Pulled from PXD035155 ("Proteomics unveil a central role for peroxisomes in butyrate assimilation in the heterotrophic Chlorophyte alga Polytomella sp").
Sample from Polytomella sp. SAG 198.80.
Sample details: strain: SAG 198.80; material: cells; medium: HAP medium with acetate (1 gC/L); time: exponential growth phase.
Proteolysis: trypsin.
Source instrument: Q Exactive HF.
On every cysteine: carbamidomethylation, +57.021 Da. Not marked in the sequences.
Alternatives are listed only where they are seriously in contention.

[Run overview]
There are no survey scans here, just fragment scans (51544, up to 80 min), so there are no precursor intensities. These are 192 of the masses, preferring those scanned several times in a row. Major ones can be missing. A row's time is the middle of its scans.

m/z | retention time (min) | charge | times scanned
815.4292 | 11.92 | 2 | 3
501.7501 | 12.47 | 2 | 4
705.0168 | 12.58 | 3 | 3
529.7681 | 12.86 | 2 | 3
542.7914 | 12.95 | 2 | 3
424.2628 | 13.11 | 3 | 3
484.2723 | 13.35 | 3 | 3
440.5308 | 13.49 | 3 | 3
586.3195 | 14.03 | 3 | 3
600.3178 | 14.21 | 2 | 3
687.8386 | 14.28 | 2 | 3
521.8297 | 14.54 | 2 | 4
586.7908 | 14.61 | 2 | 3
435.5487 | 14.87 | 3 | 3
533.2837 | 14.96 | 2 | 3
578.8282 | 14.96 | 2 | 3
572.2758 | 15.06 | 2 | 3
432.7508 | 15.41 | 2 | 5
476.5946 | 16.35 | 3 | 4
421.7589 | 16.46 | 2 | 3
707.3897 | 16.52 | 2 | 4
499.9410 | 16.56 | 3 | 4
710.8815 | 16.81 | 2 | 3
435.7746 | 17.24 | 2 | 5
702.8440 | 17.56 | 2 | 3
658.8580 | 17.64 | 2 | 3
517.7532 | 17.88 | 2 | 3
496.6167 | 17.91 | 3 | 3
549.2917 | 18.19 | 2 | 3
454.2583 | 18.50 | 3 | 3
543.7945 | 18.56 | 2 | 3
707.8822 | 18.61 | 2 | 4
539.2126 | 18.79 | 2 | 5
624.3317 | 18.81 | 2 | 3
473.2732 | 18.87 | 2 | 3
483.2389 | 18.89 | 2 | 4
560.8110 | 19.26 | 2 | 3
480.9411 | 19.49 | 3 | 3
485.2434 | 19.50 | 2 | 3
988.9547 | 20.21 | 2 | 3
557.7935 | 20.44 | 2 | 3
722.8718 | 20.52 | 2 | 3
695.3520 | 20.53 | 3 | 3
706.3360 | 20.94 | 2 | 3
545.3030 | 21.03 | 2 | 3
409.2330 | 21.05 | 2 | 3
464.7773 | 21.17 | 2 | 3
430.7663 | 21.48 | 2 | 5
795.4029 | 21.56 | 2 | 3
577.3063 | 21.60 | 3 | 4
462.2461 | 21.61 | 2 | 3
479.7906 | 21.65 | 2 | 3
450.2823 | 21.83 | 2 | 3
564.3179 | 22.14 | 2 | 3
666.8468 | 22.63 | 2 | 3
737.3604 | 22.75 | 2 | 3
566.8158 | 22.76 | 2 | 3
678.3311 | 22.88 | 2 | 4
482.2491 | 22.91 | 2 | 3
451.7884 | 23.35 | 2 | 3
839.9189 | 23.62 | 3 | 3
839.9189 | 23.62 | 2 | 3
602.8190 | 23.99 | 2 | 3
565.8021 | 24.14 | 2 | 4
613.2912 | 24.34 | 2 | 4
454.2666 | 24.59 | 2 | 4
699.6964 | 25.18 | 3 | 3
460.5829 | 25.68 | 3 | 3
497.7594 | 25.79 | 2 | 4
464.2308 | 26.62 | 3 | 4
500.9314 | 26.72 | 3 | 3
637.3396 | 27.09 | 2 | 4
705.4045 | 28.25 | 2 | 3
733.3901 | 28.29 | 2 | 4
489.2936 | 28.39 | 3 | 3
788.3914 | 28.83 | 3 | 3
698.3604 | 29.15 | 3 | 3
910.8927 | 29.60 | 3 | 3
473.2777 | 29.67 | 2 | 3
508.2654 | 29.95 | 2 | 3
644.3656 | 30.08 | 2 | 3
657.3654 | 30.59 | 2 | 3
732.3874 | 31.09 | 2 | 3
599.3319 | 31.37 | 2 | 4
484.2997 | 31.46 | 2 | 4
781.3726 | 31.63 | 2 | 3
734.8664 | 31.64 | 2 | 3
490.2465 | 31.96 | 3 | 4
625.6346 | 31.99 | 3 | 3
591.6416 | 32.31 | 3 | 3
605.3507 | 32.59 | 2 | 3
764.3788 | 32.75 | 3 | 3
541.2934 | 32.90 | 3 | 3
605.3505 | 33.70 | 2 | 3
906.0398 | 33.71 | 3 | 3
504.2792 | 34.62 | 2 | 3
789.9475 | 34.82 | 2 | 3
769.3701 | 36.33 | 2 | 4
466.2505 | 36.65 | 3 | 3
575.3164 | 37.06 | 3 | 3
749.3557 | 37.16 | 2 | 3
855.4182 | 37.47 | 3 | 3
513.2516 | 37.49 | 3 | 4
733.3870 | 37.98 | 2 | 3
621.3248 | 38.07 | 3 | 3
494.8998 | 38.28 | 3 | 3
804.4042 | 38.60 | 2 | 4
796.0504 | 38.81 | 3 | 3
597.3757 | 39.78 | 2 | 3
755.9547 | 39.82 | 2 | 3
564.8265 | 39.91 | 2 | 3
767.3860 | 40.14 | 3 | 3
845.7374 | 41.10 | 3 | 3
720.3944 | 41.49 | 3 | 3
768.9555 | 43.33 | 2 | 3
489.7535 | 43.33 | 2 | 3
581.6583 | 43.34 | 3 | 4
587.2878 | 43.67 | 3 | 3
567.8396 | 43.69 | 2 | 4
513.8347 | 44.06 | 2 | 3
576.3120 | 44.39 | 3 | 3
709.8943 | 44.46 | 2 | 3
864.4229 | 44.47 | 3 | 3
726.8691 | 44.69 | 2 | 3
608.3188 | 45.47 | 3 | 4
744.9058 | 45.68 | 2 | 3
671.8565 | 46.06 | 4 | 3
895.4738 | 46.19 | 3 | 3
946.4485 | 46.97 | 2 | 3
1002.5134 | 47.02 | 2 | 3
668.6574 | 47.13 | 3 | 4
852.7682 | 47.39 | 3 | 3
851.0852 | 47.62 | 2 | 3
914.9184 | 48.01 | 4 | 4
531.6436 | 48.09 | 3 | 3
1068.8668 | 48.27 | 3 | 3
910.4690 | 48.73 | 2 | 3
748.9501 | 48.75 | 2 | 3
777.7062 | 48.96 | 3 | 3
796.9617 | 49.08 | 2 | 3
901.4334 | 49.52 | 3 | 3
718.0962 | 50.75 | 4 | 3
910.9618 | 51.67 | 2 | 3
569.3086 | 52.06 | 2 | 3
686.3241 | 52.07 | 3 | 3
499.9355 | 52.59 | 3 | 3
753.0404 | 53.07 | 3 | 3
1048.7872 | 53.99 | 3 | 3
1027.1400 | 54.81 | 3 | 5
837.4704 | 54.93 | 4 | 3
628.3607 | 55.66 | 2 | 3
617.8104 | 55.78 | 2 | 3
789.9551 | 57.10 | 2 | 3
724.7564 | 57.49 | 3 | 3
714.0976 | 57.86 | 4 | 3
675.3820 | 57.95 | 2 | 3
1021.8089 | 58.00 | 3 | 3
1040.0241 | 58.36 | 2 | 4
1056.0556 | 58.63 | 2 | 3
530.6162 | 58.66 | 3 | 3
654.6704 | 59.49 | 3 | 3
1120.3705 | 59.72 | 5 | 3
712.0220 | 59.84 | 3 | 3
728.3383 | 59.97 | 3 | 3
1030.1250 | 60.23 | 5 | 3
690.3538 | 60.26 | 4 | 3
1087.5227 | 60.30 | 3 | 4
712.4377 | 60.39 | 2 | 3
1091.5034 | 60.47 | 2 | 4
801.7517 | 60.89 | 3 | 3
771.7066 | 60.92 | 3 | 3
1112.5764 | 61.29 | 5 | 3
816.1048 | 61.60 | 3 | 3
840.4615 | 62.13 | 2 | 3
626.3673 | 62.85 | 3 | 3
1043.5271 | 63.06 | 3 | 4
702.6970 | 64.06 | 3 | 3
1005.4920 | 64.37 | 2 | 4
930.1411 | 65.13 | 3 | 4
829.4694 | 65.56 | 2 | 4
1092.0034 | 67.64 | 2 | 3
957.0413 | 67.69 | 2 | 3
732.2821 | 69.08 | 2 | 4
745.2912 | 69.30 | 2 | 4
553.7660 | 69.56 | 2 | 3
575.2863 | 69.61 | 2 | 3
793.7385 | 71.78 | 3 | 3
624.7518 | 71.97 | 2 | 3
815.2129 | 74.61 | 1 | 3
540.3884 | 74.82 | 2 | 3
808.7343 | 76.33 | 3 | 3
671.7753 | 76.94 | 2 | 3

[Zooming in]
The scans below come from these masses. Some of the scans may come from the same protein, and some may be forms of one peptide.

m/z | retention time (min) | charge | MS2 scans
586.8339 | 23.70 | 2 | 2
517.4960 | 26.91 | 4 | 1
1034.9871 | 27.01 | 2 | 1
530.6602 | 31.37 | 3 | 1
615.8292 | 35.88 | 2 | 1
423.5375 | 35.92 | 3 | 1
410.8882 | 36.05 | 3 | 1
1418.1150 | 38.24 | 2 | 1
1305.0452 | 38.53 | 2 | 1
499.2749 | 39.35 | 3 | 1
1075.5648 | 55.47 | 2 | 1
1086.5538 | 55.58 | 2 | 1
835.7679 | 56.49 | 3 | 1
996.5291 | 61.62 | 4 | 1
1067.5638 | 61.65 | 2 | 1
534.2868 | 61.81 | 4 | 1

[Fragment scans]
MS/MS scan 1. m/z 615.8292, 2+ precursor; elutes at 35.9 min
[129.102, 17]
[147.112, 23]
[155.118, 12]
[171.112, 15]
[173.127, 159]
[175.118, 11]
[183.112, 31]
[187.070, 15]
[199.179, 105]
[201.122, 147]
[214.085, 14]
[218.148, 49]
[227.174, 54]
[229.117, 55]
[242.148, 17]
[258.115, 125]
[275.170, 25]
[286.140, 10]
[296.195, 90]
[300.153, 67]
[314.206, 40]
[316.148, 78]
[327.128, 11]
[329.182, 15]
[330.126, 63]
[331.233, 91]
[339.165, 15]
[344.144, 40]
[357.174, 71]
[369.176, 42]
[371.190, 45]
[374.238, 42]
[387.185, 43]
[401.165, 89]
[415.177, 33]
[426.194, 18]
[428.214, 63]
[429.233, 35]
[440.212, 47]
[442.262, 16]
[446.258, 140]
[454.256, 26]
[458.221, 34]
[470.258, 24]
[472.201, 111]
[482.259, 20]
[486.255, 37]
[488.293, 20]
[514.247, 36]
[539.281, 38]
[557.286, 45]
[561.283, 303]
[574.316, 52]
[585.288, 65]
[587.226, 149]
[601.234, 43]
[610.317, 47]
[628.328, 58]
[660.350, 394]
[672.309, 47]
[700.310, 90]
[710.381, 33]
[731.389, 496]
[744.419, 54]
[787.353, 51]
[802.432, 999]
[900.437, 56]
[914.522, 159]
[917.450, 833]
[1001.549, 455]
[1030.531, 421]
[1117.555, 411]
Ions assigned: 147.112 (y1) | 218.148 (y2) | 331.233 (y3) | 446.258 (y4) | 561.283 (y5) | 660.350 (y6) | 731.389 (y7) | 802.432 (y8) | 917.450 (y9) | 1030.531 (y10) | 1117.555 (y11) | 201.122 (b2) | 314.206 (b3) | 429.233 (b4) | 900.437 (b9) | 129.102 (y1-H2O) | 183.112 (b2-H2O) | 296.195 (b3-H2O) | 482.259 (b5-H2O) | 173.127 (a2) | 171.112 (int(AV)) | 187.070 (int(DA)) | 229.117 (int(LD)) | 242.148 (int(AAV)) | 286.140 (int(AVD)) | 300.153 (int(LDA)) | 316.148 (int(SLD)) | 330.126 (int(VDD)) | 344.144 (int(DDI)) | 357.174 (int(DAAV)) | 371.190 (int(LDAA)) | 387.185 (int(SLDA)) | 401.165 (int(AVDD)) | 415.177 (int(DDIA))
Peptide call: LSLDAAVDDIAK
Certainty: confident, 99%
From: pyruvate decarboxylase (PPAR00522_LOCUS19080, A0A7S0VED7, Polytomella parva)
Apparently also in the isolation window: LLSLGGLEAVQK, 2+, precursor 614.37. Ions: 227.174 (b2) | 275.170 (y2) | 374.238 (y3) | 574.316 (y5) | 744.419 (y7) | 914.522 (y9)

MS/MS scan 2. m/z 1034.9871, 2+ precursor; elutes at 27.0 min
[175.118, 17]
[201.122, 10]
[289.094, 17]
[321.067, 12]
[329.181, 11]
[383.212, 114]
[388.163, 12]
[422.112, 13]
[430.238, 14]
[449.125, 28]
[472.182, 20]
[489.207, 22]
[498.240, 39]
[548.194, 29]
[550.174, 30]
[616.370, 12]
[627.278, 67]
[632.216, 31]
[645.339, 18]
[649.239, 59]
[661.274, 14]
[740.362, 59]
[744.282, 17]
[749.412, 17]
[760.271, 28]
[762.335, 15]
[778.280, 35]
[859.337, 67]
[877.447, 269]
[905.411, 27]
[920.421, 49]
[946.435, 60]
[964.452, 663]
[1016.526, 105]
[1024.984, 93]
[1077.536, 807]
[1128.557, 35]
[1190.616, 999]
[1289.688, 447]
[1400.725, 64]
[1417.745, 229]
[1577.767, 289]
Ions assigned: 175.118 (y1) | 383.212 (y3) | 498.240 (y4) | 627.278 (y5) | 740.362 (y6) | 964.452 (y8) | 1077.536 (y9) | 1190.616 (y10) | 1289.688 (y11) | 1417.745 (y12) | 1577.767 (y13) | 778.280 (b6) | 946.435 (y8-H2O) | 1400.725 (y12-NH3) | 472.182 (b4-H2O) | 632.216 (b5-H2O) | 760.271 (b6-H2O) | 859.337 (b7-H2O) | 201.122 (a2) | 1024.984 (p-H2O²⁺) | 289.094 (int(CQ)) | 321.067 (int(CC)) | 388.163 (int(CQV)) | 422.112 (int(TCC)) | 449.125 (int(CCQ)) | 548.194 (int(CCQV)) | 550.174 (int(TCCQ))
Peptide call: EVTCCQVIISHIEDAHR via the M+2 peak
Certainty: confident, 99%
From: pyruvate decarboxylase (PPAR00522_LOCUS19080, A0A7S0VED7, Polytomella parva)

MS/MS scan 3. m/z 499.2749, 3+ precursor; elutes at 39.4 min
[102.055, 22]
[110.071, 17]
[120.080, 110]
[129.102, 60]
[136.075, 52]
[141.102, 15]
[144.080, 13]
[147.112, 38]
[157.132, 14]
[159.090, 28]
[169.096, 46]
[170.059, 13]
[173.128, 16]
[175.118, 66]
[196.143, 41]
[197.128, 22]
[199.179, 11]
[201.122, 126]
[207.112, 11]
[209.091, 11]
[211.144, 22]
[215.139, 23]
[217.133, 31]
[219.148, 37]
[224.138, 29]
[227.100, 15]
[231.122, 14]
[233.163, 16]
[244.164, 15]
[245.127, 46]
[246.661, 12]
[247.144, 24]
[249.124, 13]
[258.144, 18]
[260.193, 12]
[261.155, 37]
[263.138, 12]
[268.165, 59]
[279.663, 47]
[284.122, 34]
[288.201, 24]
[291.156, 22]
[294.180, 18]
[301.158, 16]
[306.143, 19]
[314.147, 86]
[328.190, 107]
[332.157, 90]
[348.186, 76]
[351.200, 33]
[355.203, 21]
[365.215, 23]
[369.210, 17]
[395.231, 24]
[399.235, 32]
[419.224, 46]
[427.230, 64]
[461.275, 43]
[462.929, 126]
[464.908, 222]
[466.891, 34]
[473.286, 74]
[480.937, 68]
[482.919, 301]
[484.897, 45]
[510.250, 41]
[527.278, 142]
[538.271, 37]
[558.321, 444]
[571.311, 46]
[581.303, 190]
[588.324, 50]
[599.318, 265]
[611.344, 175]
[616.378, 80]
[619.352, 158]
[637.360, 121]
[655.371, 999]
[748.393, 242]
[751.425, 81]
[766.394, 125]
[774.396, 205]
Ions assigned: 147.112 (y1) | 261.155 (y2) | 348.186 (y3) | 461.275 (y4) | 558.321 (y5) | 279.663 (y5²⁺) | 655.371 (y6) | 328.190 (y6²⁺) | 169.096 (b2) | 268.165 (b3) | 365.215 (b4) | 599.318 (b6) | 129.102 (y1-H2O) | 637.360 (y6-H2O) | 766.394 (y7-H2O) | 581.303 (b6-H2O) | 141.102 (a2) | 173.128 (int(SI-CO)) | 197.128 (int(VP)) | 201.122 (int(SI)) | 209.091 (int(EP-H2O)) | 211.144 (int(PL)) | 217.133 (int(PF-CO)) | 227.100 (int(EP)) | 245.127 (int(PF)) | 314.147 (int(PFS-H2O)) | 332.157 (int(PFS)) | 102.055 (immonium E) | 120.080 (immonium F)
Peptide call: PAVPFSIEPPLSNK
Certainty: confident, 99%
From: pyruvate decarboxylase (PPAR00522_LOCUS19080, A0A7S0VED7, Polytomella parva)

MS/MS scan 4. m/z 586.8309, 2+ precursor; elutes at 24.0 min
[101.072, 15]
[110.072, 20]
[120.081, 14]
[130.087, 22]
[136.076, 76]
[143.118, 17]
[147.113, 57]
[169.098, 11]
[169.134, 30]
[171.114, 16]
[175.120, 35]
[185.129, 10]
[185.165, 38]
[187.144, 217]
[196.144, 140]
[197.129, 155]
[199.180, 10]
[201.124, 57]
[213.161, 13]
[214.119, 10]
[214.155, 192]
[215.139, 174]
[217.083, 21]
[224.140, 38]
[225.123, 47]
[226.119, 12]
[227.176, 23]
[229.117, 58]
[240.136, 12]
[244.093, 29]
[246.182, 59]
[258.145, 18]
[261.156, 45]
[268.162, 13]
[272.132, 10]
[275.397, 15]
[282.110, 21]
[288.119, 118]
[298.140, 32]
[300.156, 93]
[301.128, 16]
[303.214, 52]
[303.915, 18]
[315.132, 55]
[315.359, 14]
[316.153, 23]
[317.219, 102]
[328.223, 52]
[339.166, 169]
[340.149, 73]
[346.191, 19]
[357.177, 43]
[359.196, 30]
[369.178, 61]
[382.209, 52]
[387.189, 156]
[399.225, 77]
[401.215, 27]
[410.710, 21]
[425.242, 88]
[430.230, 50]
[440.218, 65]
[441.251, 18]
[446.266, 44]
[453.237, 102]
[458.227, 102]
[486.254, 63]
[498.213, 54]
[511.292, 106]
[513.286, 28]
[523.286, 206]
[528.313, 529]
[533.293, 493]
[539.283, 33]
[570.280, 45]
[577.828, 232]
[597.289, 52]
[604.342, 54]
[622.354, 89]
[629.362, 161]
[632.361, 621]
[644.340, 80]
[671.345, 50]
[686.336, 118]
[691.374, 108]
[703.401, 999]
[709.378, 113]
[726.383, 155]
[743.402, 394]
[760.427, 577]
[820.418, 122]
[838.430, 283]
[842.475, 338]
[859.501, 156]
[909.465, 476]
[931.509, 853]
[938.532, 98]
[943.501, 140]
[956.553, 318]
Ions assigned: 147.113 (y1) | 246.182 (y2) | 317.219 (y3) | 446.266 (y4) | 533.293 (y5) | 632.361 (y6) | 703.401 (y7) | 931.509 (y9) | 357.177 (b3) | 130.087 (y1-NH3) | 258.145 (y5-H2O²⁺) | 224.140 (b2-H2O) | 225.123 (b2-NH3) | 339.166 (b3-H2O) | 340.149 (b3-NH3) | 453.237 (b4-NH3) | 523.286 (b5-H2O) | 622.354 (b6-H2O) | 838.430 (b8-H2O) | 909.465 (b9-H2O) | 101.072 (a1) | 214.155 (a2) | 577.828 (p-H2O²⁺) | 143.118 (int(AV-CO)) | 171.114 (int(AV)) | 185.129 (int(LA)) | 201.124 (int(ID-CO)) | 217.083 (int(SE)) | 229.117 (int(ID)) | 288.119 (int(SEA)) | 298.140 (int(VSE-H2O)) | 300.156 (int(DLA)) | 316.153 (int(VSE)) | 387.189 (int(AVSE)) | 399.225 (int(DLAV))
Peptide call: QIDLAVSEAVK
Certainty: confident, 99%
From: pyruvate decarboxylase (PPAR00522_LOCUS19080, A0A7S0VED7, Polytomella parva)

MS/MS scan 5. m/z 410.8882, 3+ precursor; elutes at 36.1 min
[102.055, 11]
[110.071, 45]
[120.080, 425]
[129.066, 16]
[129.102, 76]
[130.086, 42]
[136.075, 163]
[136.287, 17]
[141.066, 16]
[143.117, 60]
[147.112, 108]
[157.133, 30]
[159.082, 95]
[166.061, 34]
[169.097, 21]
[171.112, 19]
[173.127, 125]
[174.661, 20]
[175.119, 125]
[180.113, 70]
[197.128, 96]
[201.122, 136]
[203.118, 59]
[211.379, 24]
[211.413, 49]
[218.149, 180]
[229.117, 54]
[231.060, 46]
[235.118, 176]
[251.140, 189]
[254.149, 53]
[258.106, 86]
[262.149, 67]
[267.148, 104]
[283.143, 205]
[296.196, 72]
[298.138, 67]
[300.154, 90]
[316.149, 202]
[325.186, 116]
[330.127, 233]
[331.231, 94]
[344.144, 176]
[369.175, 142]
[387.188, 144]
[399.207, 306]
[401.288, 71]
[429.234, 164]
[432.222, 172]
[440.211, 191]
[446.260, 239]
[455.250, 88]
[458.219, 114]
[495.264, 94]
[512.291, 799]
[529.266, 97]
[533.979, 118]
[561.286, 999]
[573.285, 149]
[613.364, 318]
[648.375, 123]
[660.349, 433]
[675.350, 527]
Same neutral mass as scan 1, in a different charge state and at about the same time. Recurring here: that scan's b2, b4, y1, y2, y3, y4, y5 and y6.
Ions assigned: 147.112 (y1) | 218.149 (y2) | 331.231 (y3) | 446.260 (y4) | 561.286 (y5) | 660.349 (y6) | 201.122 (b2) | 429.234 (b4) | 129.102 (y1-H2O) | 130.086 (y1-NH3) | 296.196 (b3-H2O) | 173.127 (a2) | 258.106 (int(DAA)) | 298.138 (int(SLD-H2O)) | 300.154 (int(LDA)) | 316.149 (int(SLD)) | 330.127 (int(VDD)) | 344.144 (int(DDI)) | 387.188 (int(SLDA))
Peptide call: LSLDAAVDDIAK
Certainty: confident, 99%
From: pyruvate decarboxylase (PPAR00522_LOCUS19080, A0A7S0VED7, Polytomella parva)

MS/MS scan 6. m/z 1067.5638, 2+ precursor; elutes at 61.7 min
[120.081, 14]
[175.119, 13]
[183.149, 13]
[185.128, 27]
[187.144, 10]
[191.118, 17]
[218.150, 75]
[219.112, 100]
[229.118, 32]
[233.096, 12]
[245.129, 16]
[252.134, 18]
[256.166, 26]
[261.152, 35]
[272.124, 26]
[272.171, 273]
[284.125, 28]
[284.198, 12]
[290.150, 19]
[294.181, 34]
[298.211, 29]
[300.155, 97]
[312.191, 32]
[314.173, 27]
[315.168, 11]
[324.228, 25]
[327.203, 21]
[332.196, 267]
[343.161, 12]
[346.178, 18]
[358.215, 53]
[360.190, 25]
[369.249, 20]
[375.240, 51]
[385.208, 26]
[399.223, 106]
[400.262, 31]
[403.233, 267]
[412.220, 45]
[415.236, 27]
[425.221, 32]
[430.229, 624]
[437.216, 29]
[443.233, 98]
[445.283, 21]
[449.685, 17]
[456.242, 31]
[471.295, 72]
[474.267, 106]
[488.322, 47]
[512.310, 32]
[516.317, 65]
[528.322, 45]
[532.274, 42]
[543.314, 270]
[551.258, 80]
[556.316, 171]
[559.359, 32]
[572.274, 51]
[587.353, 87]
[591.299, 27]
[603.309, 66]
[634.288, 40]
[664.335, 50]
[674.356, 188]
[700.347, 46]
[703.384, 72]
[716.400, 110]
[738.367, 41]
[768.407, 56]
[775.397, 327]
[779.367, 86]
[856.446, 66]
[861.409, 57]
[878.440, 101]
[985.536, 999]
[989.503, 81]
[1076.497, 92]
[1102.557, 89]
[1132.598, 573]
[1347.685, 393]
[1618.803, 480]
Ions assigned: 218.150 (y2) | 430.229 (y4) | 543.314 (y5) | 674.356 (y6) | 775.397 (y7) | 985.536 (y9) | 1132.598 (y10) | 1347.685 (y12) | 1618.803 (y15) | 219.112 (b2) | 332.196 (b3) | 403.233 (b4) | 516.317 (b5) | 587.353 (b6) | 716.400 (b7) | 315.168 (y3-H2O) | 412.220 (y4-H2O) | 856.446 (b9-H2O) | 191.118 (a2) | 375.240 (a4) | 488.322 (a5) | 559.359 (a6) | 185.128 (int(LA)) | 233.096 (int(TM)) | 245.129 (int(FP)) | 256.166 (int(ALA)) | 272.124 (int(AEA)) | 284.125 (int(PDA)) | 294.181 (int(PIT-H2O)) | 298.211 (int(LAL)) | 312.191 (int(PIT)) | 314.173 (int(LAE)) | 346.178 (int(ITM)) | 369.249 (int(LALA)) | 385.208 (int(ALAE)) | 443.233 (int(PITM)) | 445.283 (int(FLAL)) | 556.316 (int(PITML)) | 120.081 (immonium F)
Peptide call: AFLALAEASQFPITMLPDAK
Certainty: confident, 99%
From: pyruvate decarboxylase (PPAR00522_LOCUS19080, A0A7S0VED7, Polytomella parva)

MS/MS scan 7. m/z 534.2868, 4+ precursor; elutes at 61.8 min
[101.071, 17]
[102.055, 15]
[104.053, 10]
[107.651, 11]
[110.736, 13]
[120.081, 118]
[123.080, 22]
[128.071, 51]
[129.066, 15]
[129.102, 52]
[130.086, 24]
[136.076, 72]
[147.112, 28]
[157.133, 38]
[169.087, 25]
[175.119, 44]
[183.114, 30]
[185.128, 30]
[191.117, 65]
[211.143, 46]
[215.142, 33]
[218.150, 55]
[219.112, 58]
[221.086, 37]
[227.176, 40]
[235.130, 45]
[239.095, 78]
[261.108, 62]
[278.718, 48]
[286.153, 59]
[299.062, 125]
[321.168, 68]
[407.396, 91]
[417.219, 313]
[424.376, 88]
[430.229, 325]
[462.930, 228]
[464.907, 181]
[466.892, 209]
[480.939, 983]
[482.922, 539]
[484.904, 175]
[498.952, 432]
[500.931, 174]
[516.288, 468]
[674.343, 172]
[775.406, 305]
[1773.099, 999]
The same neutral mass as scan 6, in a different charge state and at about the same time. Shared peaks include scan 6's b2, y2, y4 and y7.
Ions assigned: 147.112 (y1) | 218.150 (y2) | 430.229 (y4) | 775.406 (y7) | 219.112 (b2) | 129.102 (y1-H2O) | 130.086 (y1-NH3) | 191.117 (a2) | 101.071 (immonium Q) | 102.055 (immonium E) | 104.053 (immonium M) | 120.081 (immonium F)
Peptide call: AFLALAEASQFPITMLPDAK
Certainty: probable, 90%
From: pyruvate decarboxylase (PPAR00522_LOCUS19080, A0A7S0VED7, Polytomella parva)

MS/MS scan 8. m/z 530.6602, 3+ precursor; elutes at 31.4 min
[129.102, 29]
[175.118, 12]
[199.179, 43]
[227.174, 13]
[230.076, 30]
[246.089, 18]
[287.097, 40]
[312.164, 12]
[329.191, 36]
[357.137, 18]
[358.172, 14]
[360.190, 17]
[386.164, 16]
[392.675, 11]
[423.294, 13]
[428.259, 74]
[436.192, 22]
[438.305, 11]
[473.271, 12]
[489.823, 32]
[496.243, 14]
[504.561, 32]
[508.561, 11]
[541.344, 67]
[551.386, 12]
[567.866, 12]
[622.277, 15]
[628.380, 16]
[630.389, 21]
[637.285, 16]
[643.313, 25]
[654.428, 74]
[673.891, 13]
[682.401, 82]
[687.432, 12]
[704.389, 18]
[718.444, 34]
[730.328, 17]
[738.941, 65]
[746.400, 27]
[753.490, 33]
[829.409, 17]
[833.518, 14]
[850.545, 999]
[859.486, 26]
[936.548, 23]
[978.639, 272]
Ions assigned: 175.118 (y1) | 329.191 (y3) | 428.259 (y4) | 541.344 (y5) | 654.428 (y6) | 753.490 (y7) | 850.545 (y8) | 978.639 (y9) | 489.823 (y9²⁺) | 567.866 (y11²⁺) | 682.401 (y13²⁺) | 738.941 (y14²⁺) | 227.174 (b2) | 936.548 (b9) | 312.164 (y3-NH3) | 833.518 (y8-NH3) | 673.891 (y13-NH3²⁺) | 199.179 (a2) | 230.076 (int(NN(deam))) | 287.097 (int(NN(deam)G)) | 386.164 (int(NN(deam)GV)) | 423.294 (int(PVLL)) | 438.305 (int(KPVL))
Peptide call: ILNN(deam)GVKPVLLVGPR
Certainty: likely, 80%
Also possible: ILN(deam)NGVKPVLLVGPR, unlikely, 20%
From: pyruvate decarboxylase (PPAR00522_LOCUS19080, A0A7S0VED7, Polytomella parva)

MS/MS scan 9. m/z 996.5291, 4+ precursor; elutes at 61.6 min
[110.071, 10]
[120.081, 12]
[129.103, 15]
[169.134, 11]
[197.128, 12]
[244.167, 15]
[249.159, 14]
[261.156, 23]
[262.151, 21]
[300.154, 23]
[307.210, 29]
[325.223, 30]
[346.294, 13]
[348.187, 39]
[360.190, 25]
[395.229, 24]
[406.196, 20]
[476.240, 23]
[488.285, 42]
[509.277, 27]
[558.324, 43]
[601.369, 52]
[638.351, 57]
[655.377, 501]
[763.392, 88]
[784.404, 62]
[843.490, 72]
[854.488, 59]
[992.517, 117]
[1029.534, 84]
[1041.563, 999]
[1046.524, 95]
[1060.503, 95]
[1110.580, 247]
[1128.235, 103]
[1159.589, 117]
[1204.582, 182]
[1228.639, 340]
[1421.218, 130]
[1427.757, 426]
Ions assigned: 261.156 (y2) | 348.187 (y3) | 558.324 (y5) | 655.377 (y6) | 1041.563 (y19²⁺) | 325.223 (b3) | 488.285 (b4) | 601.369 (b5) | 843.490 (b7) | 129.103 (y1-H2O) | 638.351 (y6-NH3) | 307.210 (b3-H2O) | 169.134 (int(PV-CO)) | 197.128 (int(PV)) | 300.154 (int(IAD)) | 360.190 (int(PVY)) | 395.229 (int(PPLS)) | 406.196 (int(YIE)) | 110.071 (immonium H) | 120.081 (immonium F)
Peptide call: KPVYIEISCNIADLFHPSFVRPAVPFSIEPPLSNK via the M+1 peak
Certainty: probable, 85%
From: pyruvate decarboxylase (PPAR00522_LOCUS19080, A0A7S0VED7, Polytomella parva)

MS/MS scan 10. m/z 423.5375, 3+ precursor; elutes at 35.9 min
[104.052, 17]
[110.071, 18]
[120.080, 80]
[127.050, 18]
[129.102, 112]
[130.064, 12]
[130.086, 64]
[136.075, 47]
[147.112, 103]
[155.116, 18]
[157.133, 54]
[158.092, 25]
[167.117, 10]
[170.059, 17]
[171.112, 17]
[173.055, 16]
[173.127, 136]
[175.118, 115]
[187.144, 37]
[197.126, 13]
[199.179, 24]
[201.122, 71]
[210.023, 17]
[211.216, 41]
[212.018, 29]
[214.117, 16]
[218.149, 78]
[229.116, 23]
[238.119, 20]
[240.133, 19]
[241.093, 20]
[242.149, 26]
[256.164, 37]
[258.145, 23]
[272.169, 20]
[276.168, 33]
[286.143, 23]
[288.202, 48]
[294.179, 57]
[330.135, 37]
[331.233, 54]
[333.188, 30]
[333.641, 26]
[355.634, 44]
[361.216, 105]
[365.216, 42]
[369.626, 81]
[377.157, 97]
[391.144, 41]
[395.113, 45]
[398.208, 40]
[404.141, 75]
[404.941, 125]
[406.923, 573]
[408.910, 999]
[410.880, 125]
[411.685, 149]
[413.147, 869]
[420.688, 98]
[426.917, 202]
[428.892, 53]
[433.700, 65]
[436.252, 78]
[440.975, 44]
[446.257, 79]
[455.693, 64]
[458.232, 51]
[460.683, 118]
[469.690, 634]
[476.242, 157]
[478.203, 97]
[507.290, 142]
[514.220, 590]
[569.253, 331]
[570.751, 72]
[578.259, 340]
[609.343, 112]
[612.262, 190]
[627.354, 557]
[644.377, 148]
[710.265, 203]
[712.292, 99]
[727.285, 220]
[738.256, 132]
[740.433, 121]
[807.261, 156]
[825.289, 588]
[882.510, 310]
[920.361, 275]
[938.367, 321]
Relative to scan 1, the neutral mass is about 37.95 Da heavier. The peaks in common include that scan's b2, y1, y2, y3 and y4. Moved by the same mass: that scan's b9 to 938.367.
Ions assigned: 147.112 (y1) | 218.149 (y2) | 331.233 (y3) | 446.257 (y4) | 420.688 (y8²⁺) | 478.203 (y9²⁺) | 578.259 (y11²⁺) | 201.122 (b2) | 938.367 (b9) | 129.102 (y1-H2O) | 130.086 (y1-NH3) | 411.685 (y8-H2O²⁺) | 469.690 (y9-NH3²⁺) | 569.253 (y11-H2O²⁺) | 920.361 (b9-H2O) | 173.127 (a2) | 242.149 (int(AAV))
Peptide call: LSLDAAVDDIAK with a calcium ion in place of two protons (+37.947 Da); the site is not settled
Certainty: probable, 90%
From: pyruvate decarboxylase (PPAR00522_LOCUS19080, A0A7S0VED7, Polytomella parva)

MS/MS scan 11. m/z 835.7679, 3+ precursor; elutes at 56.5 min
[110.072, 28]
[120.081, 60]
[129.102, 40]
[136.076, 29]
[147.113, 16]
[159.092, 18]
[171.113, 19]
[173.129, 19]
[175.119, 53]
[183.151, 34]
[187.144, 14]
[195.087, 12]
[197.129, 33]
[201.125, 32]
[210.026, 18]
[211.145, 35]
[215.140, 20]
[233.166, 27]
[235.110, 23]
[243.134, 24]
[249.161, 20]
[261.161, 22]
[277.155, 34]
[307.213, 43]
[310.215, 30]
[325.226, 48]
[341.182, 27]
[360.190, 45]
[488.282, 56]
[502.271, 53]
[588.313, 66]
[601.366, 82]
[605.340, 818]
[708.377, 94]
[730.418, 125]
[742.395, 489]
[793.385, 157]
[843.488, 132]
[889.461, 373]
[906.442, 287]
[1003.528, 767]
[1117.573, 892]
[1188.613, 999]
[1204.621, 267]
Ions assigned: 175.119 (y1) | 605.340 (y5) | 742.395 (y6) | 889.461 (y7) | 1117.573 (y9) | 1188.613 (y10) | 708.377 (y12²⁺) | 325.226 (b3) | 488.282 (b4) | 601.366 (b5) | 730.418 (b6) | 843.488 (b7) | 1204.621 (b10) | 588.313 (y5-NH3) | 307.213 (b3-H2O) | 173.129 (int(IS-CO)) | 197.129 (int(PV)) | 201.125 (int(IS)) | 215.140 (int(IE-CO)) | 233.166 (int(LF-CO)) | 243.134 (int(IE)) | 249.161 (int(YI-CO)) | 261.161 (int(LF)) | 277.155 (int(YI)) | 360.190 (int(PVY)) | 110.072 (immonium H) | 120.081 (immonium F) | 136.076 (immonium Y)
Peptide call: KPVYIEISCNIADLFHPSFVR
Certainty: confident, 99%
From: pyruvate decarboxylase (PPAR00522_LOCUS19080, A0A7S0VED7, Polytomella parva)

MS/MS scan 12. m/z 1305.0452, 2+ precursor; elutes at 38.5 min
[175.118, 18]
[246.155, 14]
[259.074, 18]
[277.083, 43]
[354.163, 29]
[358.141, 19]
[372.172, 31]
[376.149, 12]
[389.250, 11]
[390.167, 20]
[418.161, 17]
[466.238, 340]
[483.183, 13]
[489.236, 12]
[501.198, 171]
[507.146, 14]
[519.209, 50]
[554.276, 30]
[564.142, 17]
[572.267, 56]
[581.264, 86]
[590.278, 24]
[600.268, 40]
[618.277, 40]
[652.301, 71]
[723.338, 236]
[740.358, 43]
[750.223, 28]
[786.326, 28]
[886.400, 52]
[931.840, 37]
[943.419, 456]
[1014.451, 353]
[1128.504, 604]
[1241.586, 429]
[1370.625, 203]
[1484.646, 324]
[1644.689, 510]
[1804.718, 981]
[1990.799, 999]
Ions assigned: 175.118 (y1) | 246.155 (y2) | 466.238 (y4) | 581.264 (y5) | 652.301 (y6) | 723.338 (y7) | 886.400 (y8) | 943.419 (y9) | 1014.451 (y10) | 1128.504 (y11) | 1241.586 (y12) | 1370.625 (y13) | 1644.689 (y15) | 1804.718 (y16) | 1990.799 (y17) | 372.172 (b3) | 519.209 (b4) | 618.277 (b5) | 354.163 (b3-H2O) | 501.198 (b4-H2O) | 554.276 (b5-CH4SO) | 600.268 (b5-H2O) | 740.358 (b6-CH4SO) | 590.278 (a5) | 259.074 (int(EM(ox)-H2O)) | 277.083 (int(EM(ox))) | 358.141 (int(EM(ox)V-H2O)) | 376.149 (int(EM(ox)V)) | 390.167 (int(LEM(ox))) | 489.236 (int(LEM(ox)V)) | 507.146 (int(WCC))
Peptide call: ELEM(ox)VWCCNELNAGYAADGYAR via the M+1 peak
Certainty: confident, 99%
From: pyruvate decarboxylase (PPAR00522_LOCUS19080, A0A7S0VED7, Polytomella parva)

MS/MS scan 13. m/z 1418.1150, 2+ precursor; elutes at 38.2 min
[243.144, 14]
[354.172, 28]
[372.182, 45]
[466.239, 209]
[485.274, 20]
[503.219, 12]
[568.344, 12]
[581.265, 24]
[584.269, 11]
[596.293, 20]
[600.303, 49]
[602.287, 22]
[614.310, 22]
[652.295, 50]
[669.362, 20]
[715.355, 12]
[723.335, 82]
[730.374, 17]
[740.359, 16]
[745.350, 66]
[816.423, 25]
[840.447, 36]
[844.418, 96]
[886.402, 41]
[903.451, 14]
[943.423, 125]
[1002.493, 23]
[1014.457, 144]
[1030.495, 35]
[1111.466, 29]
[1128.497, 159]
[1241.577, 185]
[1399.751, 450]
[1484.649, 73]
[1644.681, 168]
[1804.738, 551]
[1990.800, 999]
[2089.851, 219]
Ions assigned: 466.239 (y4) | 581.265 (y5) | 652.295 (y6) | 723.335 (y7) | 886.402 (y8) | 943.423 (y9) | 1014.457 (y10) | 1128.497 (y11) | 1241.577 (y12) | 1484.649 (y14) | 1644.681 (y15) | 1804.738 (y16) | 1990.800 (y17) | 2089.851 (y18) | 243.144 (b2) | 372.182 (b3) | 485.274 (b4) | 614.310 (b5) | 745.350 (b6) | 844.418 (b7) | 1030.495 (b8) | 1111.466 (y11-NH3) | 354.172 (b3-H2O) | 596.293 (b5-H2O) | 816.423 (a7)
Peptide call: NKELEMVWCCNELNAGYAADGYAR via the M+1 peak
Certainty: confident, 99%
From: pyruvate decarboxylase (PPAR00522_LOCUS19080, A0A7S0VED7, Polytomella parva)

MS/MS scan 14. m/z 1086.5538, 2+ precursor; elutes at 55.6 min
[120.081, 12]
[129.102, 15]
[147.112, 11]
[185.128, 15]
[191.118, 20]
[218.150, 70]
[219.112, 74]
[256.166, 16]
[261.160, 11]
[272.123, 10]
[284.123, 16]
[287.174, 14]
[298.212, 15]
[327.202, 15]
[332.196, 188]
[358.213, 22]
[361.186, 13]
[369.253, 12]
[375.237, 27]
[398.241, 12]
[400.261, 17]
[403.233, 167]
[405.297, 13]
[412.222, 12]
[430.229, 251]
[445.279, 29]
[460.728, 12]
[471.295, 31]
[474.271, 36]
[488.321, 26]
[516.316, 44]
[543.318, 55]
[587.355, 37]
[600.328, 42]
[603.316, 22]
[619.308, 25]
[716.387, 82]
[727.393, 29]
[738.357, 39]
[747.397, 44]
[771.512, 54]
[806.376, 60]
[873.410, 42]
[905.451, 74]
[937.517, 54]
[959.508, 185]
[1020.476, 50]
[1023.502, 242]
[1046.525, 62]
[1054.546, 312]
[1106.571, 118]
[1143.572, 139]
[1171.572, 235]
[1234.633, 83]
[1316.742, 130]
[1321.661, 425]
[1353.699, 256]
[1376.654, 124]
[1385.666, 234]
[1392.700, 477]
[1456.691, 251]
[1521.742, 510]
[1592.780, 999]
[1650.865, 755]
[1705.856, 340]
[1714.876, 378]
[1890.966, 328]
Ions assigned: no ion series assigned
Peptide call: unidentified

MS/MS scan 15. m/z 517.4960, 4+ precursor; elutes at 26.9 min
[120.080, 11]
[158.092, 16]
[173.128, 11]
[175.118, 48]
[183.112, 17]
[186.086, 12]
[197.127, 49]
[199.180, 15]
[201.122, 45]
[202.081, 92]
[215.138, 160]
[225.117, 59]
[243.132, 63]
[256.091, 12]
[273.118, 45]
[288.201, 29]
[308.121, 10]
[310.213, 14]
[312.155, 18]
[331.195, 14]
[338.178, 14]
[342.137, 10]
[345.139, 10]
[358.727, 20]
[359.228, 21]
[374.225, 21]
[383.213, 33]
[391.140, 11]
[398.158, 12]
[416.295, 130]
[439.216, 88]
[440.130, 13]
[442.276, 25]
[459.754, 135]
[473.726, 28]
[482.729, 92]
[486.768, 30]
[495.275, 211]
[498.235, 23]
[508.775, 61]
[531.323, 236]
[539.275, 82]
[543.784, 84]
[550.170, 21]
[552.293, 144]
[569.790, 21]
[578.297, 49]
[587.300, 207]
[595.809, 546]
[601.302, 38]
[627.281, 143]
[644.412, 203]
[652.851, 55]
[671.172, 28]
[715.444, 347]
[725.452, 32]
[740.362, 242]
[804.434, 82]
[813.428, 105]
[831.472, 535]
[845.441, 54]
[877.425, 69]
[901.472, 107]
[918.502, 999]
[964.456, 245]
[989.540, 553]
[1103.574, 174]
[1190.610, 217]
Ions assigned: 175.118 (y1) | 383.213 (y3) | 498.235 (y4) | 627.281 (y5) | 740.362 (y6) | 877.425 (y7) | 439.216 (y7²⁺) | 964.456 (y8) | 482.729 (y8²⁺) | 539.275 (y9²⁺) | 1190.610 (y10) | 595.809 (y10²⁺) | 158.092 (y1-NH3) | 473.726 (y8-H2O²⁺) | 587.300 (y10-NH3²⁺) | 312.155 (b3-H2O) | 201.122 (a2) | 338.178 (int(ISH)) | 550.170 (int(TCCQ))
Peptide call: EVTCCQVIISHIEDAHR
Certainty: confident, 99%
From: pyruvate decarboxylase (PPAR00522_LOCUS19080, A0A7S0VED7, Polytomella parva)

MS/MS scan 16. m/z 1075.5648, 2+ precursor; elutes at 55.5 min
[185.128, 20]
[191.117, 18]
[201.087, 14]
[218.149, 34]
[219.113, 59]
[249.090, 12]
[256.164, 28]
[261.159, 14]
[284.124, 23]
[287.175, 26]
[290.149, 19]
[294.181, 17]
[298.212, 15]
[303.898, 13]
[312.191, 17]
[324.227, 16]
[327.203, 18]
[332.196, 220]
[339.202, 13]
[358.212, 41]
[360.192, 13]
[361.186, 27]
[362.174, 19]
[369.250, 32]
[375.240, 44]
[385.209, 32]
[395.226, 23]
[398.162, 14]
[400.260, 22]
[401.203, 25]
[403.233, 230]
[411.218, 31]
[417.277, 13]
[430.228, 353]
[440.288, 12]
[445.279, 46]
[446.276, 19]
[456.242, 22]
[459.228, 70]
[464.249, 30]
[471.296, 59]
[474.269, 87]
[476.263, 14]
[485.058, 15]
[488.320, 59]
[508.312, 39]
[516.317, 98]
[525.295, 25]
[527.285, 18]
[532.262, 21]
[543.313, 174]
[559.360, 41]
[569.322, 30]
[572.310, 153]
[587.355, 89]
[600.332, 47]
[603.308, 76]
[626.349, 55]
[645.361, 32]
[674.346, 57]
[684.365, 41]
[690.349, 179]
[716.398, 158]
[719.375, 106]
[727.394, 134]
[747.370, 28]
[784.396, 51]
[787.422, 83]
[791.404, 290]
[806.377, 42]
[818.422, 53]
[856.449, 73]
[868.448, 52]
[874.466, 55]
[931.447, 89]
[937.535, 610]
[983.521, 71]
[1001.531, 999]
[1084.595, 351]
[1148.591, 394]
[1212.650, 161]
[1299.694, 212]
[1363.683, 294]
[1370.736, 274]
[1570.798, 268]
Against scan 7, the neutral mass is about 16.00 Da heavier. Shared peaks include scan 7's b2, y2 and y4.
Ions assigned: 218.149 (y2) | 430.228 (y4) | 543.313 (y5) | 690.349 (y6) | 1001.531 (y9) | 1148.591 (y10) | 1363.683 (y12) | 219.113 (b2) | 332.196 (b3) | 403.233 (b4) | 516.317 (b5) | 587.355 (b6) | 716.398 (b7) | 874.466 (b9) | 626.349 (y6-CH4SO) | 727.394 (y7-CH4SO) | 937.535 (y9-CH4SO) | 983.521 (y9-H2O) | 1084.595 (y10-CH4SO) | 1299.694 (y12-CH4SO) | 1370.736 (y13-CH4SO) | 1570.798 (y15-CH4SO) | 856.449 (b9-H2O) | 191.117 (a2) | 375.240 (a4) | 488.320 (a5) | 559.360 (a6) | 185.128 (int(LA)) | 201.087 (int(AE)) | 249.090 (int(TM(ox))) | 256.164 (int(ALA)) | 261.159 (int(FL)) | 284.124 (int(PDA)) | 294.181 (int(PIT-H2O)) | 298.212 (int(LAL)) | 312.191 (int(PIT)) | 358.212 (int(FPI)) | 362.174 (int(ITM(ox))) | 369.250 (int(LALA)) | 385.209 (int(ALAE)) | 445.279 (int(FLAL)) | 459.228 (int(PITM(ox))) | 572.310 (int(PITM(ox)L))
Peptide call: AFLALAEASQFPITM(ox)LPDAK
Certainty: confident, 99%
From: pyruvate decarboxylase (PPAR00522_LOCUS19080, A0A7S0VED7, Polytomella parva)

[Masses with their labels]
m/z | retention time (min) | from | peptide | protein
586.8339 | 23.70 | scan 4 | QIDLAVSEAVK | pyruvate decarboxylase (A0A7S0VED7)
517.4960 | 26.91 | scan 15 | EVTCCQVIISHIEDAHR | pyruvate decarboxylase (A0A7S0VED7)
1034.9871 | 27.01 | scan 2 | EVTCCQVIISHIEDAHR via the M+2 peak | pyruvate decarboxylase (A0A7S0VED7)
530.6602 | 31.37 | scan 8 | ILNN(deam)GVKPVLLVGPR (site uncertain) | pyruvate decarboxylase (A0A7S0VED7)
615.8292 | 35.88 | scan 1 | LSLDAAVDDIAK | pyruvate decarboxylase (A0A7S0VED7)
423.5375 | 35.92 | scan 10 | LSLDAAVDDIAK and a calcium ion in place of two protons (+37.947 Da), position not fixed by the fragments | pyruvate decarboxylase (A0A7S0VED7)
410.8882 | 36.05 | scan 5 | LSLDAAVDDIAK | pyruvate decarboxylase (A0A7S0VED7)
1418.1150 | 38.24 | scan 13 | NKELEMVWCCNELNAGYAADGYAR via the M+1 peak | pyruvate decarboxylase (A0A7S0VED7)
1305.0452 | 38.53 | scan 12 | ELEM(ox)VWCCNELNAGYAADGYAR via the M+1 peak | pyruvate decarboxylase (A0A7S0VED7)
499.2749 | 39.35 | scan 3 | PAVPFSIEPPLSNK | pyruvate decarboxylase (A0A7S0VED7)
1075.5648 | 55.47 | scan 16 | AFLALAEASQFPITM(ox)LPDAK | pyruvate decarboxylase (A0A7S0VED7)
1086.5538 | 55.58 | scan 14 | no label | -
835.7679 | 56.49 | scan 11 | KPVYIEISCNIADLFHPSFVR | pyruvate decarboxylase (A0A7S0VED7)
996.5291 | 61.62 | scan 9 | KPVYIEISCNIADLFHPSFVRPAVPFSIEPPLSNK via the M+1 peak | pyruvate decarboxylase (A0A7S0VED7)
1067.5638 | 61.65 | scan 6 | AFLALAEASQFPITMLPDAK | pyruvate decarboxylase (A0A7S0VED7)
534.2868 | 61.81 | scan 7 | AFLALAEASQFPITMLPDAK | pyruvate decarboxylase (A0A7S0VED7)

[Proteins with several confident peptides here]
- Scans 1, 2, 3, 4, 5, 6, 7, 8, 9, 10, 11, 12, 13, 15 and 16: 10 peptides of pyruvate decarboxylase (PPAR00522_LOCUS19080, A0A7S0VED7, Polytomella parva). These scans cover residues 40-63, 132-159, 162-223 and 232-251 of its 570 residues.